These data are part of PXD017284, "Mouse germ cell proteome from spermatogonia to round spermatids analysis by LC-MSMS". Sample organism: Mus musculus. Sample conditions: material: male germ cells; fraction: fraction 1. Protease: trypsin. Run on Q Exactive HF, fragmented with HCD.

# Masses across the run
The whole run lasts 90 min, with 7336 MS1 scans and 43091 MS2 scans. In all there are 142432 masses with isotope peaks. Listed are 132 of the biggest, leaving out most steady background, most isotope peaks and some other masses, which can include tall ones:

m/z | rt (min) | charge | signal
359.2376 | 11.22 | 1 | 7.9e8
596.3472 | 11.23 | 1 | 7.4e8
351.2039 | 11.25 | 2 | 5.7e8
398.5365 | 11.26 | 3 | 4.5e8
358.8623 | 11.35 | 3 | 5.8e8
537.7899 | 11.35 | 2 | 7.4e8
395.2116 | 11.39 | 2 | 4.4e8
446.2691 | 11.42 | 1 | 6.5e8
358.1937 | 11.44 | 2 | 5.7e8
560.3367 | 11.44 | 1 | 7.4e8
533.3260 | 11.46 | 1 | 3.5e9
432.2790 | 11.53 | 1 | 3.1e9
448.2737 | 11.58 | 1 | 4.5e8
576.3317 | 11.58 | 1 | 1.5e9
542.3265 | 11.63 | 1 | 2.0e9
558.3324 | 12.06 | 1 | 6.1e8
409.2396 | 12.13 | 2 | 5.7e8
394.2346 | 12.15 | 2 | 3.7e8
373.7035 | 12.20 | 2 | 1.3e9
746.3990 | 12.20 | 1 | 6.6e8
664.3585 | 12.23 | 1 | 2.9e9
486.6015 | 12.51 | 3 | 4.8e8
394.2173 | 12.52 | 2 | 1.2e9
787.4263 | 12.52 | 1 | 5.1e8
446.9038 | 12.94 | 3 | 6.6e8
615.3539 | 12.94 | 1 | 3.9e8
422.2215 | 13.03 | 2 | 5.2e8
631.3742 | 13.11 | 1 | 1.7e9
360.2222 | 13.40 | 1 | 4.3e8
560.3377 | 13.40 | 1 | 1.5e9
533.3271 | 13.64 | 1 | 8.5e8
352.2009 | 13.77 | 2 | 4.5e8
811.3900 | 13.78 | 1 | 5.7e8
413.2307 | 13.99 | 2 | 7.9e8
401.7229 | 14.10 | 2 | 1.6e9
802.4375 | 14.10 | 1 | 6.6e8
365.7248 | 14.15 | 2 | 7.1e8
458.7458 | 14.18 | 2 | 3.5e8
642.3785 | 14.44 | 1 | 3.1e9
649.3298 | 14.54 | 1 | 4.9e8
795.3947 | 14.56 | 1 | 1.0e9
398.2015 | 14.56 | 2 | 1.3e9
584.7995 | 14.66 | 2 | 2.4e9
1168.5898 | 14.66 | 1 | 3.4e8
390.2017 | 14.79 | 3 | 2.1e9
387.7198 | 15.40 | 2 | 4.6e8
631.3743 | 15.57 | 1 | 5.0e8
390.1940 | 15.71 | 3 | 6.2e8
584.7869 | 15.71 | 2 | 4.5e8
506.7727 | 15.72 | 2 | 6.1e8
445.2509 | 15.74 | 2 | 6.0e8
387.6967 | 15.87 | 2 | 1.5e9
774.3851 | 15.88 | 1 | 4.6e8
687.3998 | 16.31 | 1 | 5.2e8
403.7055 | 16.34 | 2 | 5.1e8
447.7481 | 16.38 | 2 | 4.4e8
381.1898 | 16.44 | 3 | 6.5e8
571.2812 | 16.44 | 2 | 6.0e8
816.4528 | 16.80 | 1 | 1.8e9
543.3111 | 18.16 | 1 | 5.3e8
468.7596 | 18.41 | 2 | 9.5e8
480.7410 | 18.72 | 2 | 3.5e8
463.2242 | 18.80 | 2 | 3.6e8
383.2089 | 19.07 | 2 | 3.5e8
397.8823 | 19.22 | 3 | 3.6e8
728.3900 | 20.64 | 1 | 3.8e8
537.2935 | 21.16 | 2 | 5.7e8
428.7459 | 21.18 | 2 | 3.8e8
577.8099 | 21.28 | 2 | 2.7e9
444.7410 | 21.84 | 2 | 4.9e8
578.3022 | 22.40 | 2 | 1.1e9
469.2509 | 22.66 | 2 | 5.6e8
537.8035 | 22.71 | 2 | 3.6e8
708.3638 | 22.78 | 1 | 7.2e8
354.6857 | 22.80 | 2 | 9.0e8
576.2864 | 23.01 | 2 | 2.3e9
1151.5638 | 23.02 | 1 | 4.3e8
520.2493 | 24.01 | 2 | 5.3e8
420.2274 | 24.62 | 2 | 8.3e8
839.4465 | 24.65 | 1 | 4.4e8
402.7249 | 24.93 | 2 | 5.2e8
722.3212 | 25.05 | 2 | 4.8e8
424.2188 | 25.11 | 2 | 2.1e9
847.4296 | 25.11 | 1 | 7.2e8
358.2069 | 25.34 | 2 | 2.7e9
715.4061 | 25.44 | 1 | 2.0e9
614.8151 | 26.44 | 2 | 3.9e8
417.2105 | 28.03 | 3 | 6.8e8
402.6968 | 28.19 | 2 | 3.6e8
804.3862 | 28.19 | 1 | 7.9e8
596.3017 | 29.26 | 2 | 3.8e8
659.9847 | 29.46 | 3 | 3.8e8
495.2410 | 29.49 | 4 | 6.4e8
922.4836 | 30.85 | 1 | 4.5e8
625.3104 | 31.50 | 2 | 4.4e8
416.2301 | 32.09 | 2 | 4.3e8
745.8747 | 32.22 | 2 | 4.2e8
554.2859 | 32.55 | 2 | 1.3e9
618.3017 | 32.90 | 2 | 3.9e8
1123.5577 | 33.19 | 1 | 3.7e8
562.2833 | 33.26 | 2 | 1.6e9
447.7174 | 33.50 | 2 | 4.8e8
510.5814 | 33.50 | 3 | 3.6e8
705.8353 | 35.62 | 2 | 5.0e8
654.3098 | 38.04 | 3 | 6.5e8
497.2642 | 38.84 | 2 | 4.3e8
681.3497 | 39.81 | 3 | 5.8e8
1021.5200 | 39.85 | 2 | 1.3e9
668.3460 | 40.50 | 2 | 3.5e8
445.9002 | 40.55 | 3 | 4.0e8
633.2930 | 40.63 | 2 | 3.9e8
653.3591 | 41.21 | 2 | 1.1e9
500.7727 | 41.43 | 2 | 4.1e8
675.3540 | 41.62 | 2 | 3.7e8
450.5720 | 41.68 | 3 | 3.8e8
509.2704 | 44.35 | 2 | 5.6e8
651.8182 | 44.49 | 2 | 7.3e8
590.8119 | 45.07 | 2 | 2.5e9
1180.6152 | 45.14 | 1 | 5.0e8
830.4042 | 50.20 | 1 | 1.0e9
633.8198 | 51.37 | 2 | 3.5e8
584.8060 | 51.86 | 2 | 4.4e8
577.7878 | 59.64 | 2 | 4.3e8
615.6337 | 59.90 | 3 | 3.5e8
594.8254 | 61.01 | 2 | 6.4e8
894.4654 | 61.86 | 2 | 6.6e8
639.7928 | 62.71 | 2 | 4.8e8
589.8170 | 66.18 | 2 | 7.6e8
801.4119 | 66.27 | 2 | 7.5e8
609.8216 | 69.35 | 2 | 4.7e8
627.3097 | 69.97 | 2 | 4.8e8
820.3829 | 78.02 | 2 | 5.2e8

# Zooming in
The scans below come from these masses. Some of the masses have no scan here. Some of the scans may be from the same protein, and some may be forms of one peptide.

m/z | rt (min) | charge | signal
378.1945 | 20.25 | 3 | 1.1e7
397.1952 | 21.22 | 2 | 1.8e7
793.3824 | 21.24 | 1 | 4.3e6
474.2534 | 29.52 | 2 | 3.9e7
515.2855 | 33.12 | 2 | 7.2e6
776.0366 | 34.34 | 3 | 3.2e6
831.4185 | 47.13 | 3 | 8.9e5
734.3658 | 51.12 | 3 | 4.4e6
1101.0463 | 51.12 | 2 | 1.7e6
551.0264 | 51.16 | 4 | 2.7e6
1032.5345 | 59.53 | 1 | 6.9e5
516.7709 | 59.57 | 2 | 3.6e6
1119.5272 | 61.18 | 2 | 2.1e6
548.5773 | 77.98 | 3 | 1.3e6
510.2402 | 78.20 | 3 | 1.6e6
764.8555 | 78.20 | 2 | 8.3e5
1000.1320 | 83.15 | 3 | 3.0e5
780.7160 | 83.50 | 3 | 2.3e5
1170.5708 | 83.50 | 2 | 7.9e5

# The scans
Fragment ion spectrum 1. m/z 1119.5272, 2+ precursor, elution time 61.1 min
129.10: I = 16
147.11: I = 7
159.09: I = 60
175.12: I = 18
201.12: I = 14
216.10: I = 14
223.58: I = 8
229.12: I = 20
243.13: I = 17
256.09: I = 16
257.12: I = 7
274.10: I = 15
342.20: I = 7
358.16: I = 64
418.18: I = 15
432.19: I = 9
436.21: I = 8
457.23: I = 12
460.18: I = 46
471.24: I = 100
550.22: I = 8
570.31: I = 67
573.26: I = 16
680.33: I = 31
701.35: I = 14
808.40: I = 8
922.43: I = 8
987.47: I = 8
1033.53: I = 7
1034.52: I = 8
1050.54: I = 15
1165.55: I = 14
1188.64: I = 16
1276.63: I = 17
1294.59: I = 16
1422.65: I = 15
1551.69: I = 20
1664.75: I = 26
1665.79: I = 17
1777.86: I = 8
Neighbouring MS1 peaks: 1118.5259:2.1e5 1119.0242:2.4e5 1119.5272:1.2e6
Sequences that fit:
1. DSAWILEQEDKNQPFSSSR isolated at M+1 (near certain, 99%)
Assignments: immonium W = 159.09, b_4 = 460.18, y_6 = 680.33, y_14 = 1664.75, y_13 = 1551.69, y_1 = 175.12, b_3-H2O = 256.09, b_5 = 573.26, y_11 = 1294.59, y_12 = 1422.65, b_3 = 274.10, y_9 = 1050.54, y_10 = 1165.55, a_4 = 432.19, y_7 = 808.40, y_4 = 436.21, y_15 = 1777.86, y_8 = 922.43

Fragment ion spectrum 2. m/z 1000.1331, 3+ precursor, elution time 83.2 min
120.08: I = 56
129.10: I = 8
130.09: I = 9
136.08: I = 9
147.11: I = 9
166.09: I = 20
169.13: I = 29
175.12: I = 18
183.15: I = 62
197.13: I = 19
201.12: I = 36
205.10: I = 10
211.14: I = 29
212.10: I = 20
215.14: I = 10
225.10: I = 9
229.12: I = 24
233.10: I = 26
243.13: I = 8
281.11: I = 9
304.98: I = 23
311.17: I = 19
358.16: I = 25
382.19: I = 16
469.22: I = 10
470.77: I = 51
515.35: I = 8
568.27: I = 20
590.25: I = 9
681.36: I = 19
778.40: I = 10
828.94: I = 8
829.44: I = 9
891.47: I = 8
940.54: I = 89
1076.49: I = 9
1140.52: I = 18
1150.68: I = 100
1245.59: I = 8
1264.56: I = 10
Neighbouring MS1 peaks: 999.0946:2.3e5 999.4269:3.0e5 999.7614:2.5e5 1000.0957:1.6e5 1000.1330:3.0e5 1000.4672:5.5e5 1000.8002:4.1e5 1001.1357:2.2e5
Sequences that fit:
1. TMLEDLGMDDEGDDDPVPLPNVN[Deamidated]AAILK (long shot, 30%)
2. TMLEDLGMDDEGDDDPVPLPN[Deamidated]VNAAILK (long shot, 30%)
The site of the modification is ambiguous.
Assignments, assuming the first: y_11 = 1150.68, y_9 = 940.54, y_9 2+ = 470.77, b_2 = 233.10, internal LED = 358.16, internal PNVN[Deamidated]AA = 568.27, internal PNV = 311.17, a_2 = 205.10, y_1-NH3 = 130.09, y_1 = 147.11, b_5 = 590.25, y_5 = 515.35, y_1-H2O = 129.10

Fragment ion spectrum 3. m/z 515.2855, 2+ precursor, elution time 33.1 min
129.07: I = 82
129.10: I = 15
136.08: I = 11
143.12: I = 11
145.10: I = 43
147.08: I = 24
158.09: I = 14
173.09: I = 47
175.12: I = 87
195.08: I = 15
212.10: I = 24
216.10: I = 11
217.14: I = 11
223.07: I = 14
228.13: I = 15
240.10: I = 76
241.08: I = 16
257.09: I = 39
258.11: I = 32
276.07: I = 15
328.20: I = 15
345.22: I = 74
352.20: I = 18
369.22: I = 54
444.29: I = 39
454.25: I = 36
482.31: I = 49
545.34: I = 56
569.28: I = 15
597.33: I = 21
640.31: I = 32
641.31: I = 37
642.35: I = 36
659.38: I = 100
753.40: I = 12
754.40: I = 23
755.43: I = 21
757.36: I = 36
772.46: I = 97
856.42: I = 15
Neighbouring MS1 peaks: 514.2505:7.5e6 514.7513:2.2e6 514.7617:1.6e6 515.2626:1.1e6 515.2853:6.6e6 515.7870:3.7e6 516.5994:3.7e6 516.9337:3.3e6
Sequences that fit:
1. EQLNTVGLR (near certain, 99%)
Assignments: y_6 = 659.38, y_7 = 772.46, y_1 = 175.12, b_2-H2O = 240.10, y_3 = 345.22, y_5 = 545.34, y_4 = 444.29, y_6-NH3 = 642.35, b_2 = 258.11, y_7-NH3 = 755.43, b_2-NH3 = 241.08, internal LN = 228.13, y_3-NH3 = 328.20, y_1-NH3 = 158.09, internal NT = 216.10

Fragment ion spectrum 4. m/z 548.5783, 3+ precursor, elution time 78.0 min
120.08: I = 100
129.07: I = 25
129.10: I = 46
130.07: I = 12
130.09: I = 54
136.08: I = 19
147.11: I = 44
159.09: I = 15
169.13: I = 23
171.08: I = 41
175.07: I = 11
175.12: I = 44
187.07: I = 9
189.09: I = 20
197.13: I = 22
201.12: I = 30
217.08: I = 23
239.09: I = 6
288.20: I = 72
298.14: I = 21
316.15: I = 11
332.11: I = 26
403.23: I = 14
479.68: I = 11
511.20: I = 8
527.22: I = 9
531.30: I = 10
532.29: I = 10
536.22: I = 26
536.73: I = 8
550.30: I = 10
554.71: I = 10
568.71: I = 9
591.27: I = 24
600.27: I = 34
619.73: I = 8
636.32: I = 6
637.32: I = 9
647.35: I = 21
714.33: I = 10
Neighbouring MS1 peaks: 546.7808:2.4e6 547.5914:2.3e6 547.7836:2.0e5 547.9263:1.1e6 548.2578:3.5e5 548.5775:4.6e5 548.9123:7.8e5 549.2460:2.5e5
Sequences that fit:
1. TDDIPVWDQEFLK + a calcium ion in place of two protons (+37.947 Da) (site open) (toss-up, 40%)
Assignments: immonium F = 120.08, y_1-NH3 = 130.09, y_1-H2O = 129.10, y_1 = 147.11, y_9 2+ = 600.27, b_3 = 332.11, y_9-H2O 2+ = 591.27, b_2 = 217.08, internal PV-CO = 169.13, internal PV = 197.13, a_2 = 189.09, immonium W = 159.09, y_11 2+ = 714.33

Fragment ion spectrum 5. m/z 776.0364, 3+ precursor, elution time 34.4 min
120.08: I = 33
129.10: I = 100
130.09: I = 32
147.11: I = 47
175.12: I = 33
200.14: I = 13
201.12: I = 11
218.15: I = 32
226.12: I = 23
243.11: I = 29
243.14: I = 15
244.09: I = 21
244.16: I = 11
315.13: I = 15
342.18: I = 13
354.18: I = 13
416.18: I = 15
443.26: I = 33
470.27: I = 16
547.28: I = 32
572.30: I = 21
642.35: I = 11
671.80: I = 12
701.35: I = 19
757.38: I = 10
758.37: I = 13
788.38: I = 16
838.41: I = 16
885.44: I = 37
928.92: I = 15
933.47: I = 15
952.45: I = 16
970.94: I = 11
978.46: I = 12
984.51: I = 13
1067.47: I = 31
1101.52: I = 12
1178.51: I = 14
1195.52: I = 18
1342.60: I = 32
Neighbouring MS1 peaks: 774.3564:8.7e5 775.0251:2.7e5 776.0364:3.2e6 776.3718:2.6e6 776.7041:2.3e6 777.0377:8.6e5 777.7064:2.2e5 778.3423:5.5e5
Sequences that fit:
1. KNQVTAQDVFQDNHEEGPAAK (near certain, 99%)
Assignments: y_1-H2O = 129.10, y_1 = 147.11, b_8 = 885.44, y_5 = 443.26, immonium F = 120.08, y_12 = 1342.60, y_2 = 218.15, y_1-NH3 = 130.09, y_10 = 1067.47, internal NQ = 243.11, b_2-NH3 = 226.12, y_6 = 572.30, internal QD = 244.09, y_7 = 701.35, y_11 = 1195.52, y_9 = 952.45, b_4 = 470.27, y_8 = 838.41, b_2 = 243.14, y_17 2+ = 928.92, internal AQD = 315.13, internal TAQD = 416.18, y_11-NH3 = 1178.51, y_7-H2O 2+ = 342.18, b_3-NH3 = 354.18, b_9 = 984.51, y_2-H2O = 200.14, y_18 2+ = 978.46, y_12 2+ = 671.80, y_2-NH3 = 201.12, b_17 2+ = 970.94, b_6 = 642.35

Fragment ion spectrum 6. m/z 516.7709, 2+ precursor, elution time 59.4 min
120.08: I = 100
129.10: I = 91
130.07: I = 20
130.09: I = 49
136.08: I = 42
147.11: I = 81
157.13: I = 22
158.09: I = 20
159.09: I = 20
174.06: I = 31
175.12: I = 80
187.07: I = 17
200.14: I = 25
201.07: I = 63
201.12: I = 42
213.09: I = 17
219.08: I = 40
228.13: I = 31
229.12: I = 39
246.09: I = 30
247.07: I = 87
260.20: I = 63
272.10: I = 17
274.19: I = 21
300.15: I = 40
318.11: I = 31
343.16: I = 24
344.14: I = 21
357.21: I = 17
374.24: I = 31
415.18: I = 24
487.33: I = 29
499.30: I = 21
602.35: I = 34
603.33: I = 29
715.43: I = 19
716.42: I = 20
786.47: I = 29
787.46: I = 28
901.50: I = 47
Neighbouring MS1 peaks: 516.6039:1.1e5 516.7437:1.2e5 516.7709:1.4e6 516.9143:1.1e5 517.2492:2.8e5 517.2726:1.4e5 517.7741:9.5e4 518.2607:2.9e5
Sequences that fit:
1. MN[Deamidated]ALDLNLK (near certain, 99%)
Assignments: y_1-H2O = 129.10, b_2 = 247.07, y_1 = 147.11, y_2 = 260.20, y_1-NH3 = 130.09, y_8 = 901.50, internal N[Deamidated]AL = 300.15, a_2 = 219.08, y_5 = 602.35, b_3 = 318.11, y_3 = 374.24, y_7 = 786.47, y_4 = 487.33, internal DLN = 343.16, internal N[Deamidated]ALD = 415.18, y_6 = 715.43, y_3-NH3 = 357.21

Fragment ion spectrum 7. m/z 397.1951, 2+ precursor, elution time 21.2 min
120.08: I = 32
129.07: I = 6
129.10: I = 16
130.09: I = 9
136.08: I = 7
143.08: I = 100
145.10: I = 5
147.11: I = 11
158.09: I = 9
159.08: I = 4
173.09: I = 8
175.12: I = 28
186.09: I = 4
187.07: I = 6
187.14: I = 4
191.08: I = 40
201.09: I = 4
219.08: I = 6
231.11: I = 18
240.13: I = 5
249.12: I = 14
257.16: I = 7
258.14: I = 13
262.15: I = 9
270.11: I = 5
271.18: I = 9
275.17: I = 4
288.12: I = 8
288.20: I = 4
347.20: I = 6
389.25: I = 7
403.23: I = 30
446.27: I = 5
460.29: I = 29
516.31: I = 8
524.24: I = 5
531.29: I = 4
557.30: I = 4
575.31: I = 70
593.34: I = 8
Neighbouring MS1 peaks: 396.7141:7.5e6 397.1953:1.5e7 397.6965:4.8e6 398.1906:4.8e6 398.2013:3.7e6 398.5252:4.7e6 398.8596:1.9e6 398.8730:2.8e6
Sequences that fit:
1. SMDATLR (near certain, 99%)
Assignments: y_5 = 575.31, a_2 = 191.08, y_4 = 460.29, y_1 = 175.12, y_2-NH3 = 271.18, y_1-NH3 = 158.09, internal DAT = 288.12, y_3 = 389.25, b_2 = 219.08, internal DAT-H2O = 270.11, y_2 = 288.20, y_5-H2O = 557.30

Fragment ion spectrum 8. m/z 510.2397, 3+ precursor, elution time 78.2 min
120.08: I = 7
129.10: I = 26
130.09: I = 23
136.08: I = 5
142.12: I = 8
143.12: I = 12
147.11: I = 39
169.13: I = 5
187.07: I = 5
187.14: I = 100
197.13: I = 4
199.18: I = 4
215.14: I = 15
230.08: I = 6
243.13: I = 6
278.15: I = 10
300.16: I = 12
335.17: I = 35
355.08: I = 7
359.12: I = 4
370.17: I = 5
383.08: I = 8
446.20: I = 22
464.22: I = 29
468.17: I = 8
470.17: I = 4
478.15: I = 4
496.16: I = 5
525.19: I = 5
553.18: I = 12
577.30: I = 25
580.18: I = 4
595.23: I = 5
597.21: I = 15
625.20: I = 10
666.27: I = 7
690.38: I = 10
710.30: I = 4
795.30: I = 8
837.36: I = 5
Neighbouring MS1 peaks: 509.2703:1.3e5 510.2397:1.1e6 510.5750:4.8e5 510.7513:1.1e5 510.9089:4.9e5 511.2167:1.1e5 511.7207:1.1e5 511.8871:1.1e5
Sequences that fit:
1. TLNDELEIIEGMK plus an aluminium ion in place of three protons (+23.958 Da), site not determined (very likely, 90%)
Assignments: a_2 = 187.14, y_1 = 147.11, y_3 = 335.17, y_4 = 464.22, y_1-H2O = 129.10, y_5 = 577.30, y_1-NH3 = 130.09, y_4-H2O = 446.20, b_2 = 215.14, b_5 = 597.21, internal IEG = 300.16, y_6 = 690.38, y_2 = 278.15, b_4 = 468.17, internal ND[Cation:Al]E = 383.08, internal EL = 243.13, internal LND[Cation:Al]E = 496.16, internal EG = 187.07, b_2-H2O = 197.13, b_6 = 710.30, b_5-NH3 = 580.18

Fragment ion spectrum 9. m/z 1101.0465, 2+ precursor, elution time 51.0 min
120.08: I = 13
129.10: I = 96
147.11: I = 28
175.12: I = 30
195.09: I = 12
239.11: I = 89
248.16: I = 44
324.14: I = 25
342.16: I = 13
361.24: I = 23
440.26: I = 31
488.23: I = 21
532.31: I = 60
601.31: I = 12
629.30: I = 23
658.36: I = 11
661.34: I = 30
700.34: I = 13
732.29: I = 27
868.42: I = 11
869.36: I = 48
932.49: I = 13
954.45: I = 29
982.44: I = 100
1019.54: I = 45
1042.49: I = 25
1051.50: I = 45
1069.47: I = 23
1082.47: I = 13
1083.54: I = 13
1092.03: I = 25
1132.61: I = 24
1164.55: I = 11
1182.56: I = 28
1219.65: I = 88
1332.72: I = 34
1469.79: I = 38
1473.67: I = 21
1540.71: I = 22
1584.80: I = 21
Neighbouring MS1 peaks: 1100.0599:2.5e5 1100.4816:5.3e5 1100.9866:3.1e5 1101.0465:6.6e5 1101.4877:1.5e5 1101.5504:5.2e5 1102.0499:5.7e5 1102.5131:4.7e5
Sequences that fit:
1. TEKEEDHISISSLAEGNITK (near certain, 99%)
Assignments: b_8 = 982.44, y_1-H2O = 129.10, y_12 = 1219.65, y_5 = 532.31, b_7 = 869.36, y_10 = 1019.54, y_2 = 248.16, y_14 = 1469.79, y_13 = 1332.72, y_6 = 661.34, a_8 = 954.45, b_10 = 1182.56, y_1 = 147.11, b_6 = 732.29, precursor-H2O 2+ = 1092.03, y_11 = 1132.61, y_3 = 361.24, b_9 = 1069.47, b_4 = 488.23, y_15 = 1584.80, y_9 = 932.49, y_12-H2O 2+ = 601.31, y_13-NH3 2+ = 658.36, b_10-H2O = 1164.55

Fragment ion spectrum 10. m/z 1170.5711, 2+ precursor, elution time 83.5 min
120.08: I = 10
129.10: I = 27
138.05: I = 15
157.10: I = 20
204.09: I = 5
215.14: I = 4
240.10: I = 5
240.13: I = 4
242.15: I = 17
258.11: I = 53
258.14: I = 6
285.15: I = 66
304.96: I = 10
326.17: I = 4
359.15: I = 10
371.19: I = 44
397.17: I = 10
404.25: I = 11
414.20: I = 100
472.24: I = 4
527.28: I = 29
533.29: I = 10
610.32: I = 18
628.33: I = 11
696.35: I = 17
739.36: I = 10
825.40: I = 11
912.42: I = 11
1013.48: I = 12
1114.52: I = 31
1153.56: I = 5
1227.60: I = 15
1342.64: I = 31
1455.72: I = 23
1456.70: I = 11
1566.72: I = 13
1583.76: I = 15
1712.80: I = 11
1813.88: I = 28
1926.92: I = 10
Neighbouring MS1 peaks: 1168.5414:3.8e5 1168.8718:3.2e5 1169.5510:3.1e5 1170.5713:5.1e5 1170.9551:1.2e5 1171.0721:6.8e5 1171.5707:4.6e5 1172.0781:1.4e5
Sequences that fit:
1. [Carbamyl]-IQEITEQLDITTSEYEKEK (very likely, 85%)
Assignments: b_3 = 414.20, b_2 = 285.15, internal QE = 258.11, internal QEI = 371.19, y_9 = 1114.52, y_11 = 1342.64, b_4 = 527.28, y_15 = 1813.88, a_1 = 129.10, y_12 = 1455.72, b_1 = 157.10, b_5-H2O = 610.32, internal QL = 242.15, y_5 = 696.35, y_13 = 1583.76, y_10 = 1227.60, y_13-NH3 = 1566.72, y_8 = 1013.48, y_3 = 404.25, y_7 = 912.42, y_6 = 825.40, b_5 = 628.33, y_14 = 1712.80, y_4 = 533.29, internal TEQ = 359.15, y_16 = 1926.92, b_3-NH3 = 397.17, b_6-H2O = 739.36, y_2-H2O = 258.14, internal QE-H2O = 240.10, internal QEIT = 472.24, internal IT = 215.14

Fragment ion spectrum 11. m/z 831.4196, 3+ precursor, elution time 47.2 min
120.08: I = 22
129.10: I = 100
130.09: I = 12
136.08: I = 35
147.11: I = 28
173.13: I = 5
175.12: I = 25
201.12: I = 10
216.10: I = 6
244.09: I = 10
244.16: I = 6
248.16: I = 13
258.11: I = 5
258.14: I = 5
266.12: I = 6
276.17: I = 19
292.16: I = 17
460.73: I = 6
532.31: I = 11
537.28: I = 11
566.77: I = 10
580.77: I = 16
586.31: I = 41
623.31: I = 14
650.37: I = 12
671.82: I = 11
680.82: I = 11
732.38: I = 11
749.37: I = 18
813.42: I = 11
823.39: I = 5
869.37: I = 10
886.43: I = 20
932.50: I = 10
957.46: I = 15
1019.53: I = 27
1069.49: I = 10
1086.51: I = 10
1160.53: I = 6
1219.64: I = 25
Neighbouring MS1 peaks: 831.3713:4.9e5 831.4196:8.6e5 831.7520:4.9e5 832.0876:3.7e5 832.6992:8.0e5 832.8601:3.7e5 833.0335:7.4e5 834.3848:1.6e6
Against scan 9, this peptide measures about 291.16 Da heavier. The peaks in common include that scan's y_1, y_2, y_5, y_9, y_10 and y_12. Moved by the same mass: scan 9's b_7 to 1160.53 (b_9 here).
Sequences that fit:
1. YKTEKEEDHISISSLAEGNITK (very likely, 90%)
Assignments: y_1-H2O = 129.10, immonium Y = 136.08, y_1 = 147.11, y_10 = 1019.53, y_12 = 1219.64, b_2 = 292.16, b_9 2+ = 580.77, y_2 = 248.16, y_1-NH3 = 130.09, y_7 = 732.38, b_11 2+ = 680.82, y_5 = 532.31, b_11-H2O 2+ = 671.82, y_9 = 932.50, b_9 = 1160.53, internal AEG = 258.11, y_5-NH3 2+ = 258.14

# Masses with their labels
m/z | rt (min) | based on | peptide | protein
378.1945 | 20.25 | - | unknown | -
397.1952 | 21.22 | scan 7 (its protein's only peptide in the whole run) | SMDATLR | Chmp1b2 (rests on one peptide)
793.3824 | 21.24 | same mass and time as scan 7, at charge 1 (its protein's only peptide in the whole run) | SMDATLR | Chmp1b2 (rests on one peptide)
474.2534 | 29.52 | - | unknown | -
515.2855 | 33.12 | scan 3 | EQLNTVGLR | Tbk1
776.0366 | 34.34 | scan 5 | KNQVTAQDVFQDNHEEGPAAK | Xrcc5
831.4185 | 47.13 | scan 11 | YKTEKEEDHISISSLAEGNITK | Xrcc5
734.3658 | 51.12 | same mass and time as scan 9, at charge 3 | TEKEEDHISISSLAEGNITK | Xrcc5
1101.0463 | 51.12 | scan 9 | TEKEEDHISISSLAEGNITK | Xrcc5
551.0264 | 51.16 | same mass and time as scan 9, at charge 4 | TEKEEDHISISSLAEGNITK | Xrcc5
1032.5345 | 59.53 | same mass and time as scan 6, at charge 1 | MN[Deamidated]ALDLNLK | Hmox2
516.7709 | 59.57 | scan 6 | MN[Deamidated]ALDLNLK | Hmox2
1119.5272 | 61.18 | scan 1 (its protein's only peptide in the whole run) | DSAWILEQEDKNQPFSSSR isolated at M+1 | Mtpap (rests on one peptide)
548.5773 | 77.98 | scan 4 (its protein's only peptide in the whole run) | TDDIPVWDQEFLK, carrying a calcium ion in place of two protons (+37.947 Da) at an undetermined site (only a guess) | Skp1, if the peptide is right (rests on one peptide)
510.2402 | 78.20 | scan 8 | TLNDELEIIEGMK with an aluminium ion in place of three protons (+23.958 Da); the site is not settled | Hspd1
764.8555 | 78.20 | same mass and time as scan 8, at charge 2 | TLNDELEIIEGMK with an aluminium ion in place of three protons (+23.958 Da); the site is not settled | Hspd1
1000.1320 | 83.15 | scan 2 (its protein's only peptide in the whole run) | TMLEDLGMDDEGDDDPVPLPNVN[Deamidated]AAILK (only a guess) | Skp1, if the peptide is right (rests on one peptide)
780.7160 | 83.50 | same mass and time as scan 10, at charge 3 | [Carbamyl]-IQEITEQLDITTSEYEKEK | Hspd1
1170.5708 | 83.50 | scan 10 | [Carbamyl]-IQEITEQLDITTSEYEKEK | Hspd1

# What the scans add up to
- Scans 5, 9 and 11: 3 peptides of X-ray repair cross-complementing protein 5 (Xrcc5, P27641). These scans cover residues 546-566 and 568-589 of its 732 residues.
- Scans 8 and 10: 2 peptides of 60 kDa heat shock protein, mitochondrial (Hspd1, P63038). These scans cover residues 206-218 and 371-389 of its 573 residues.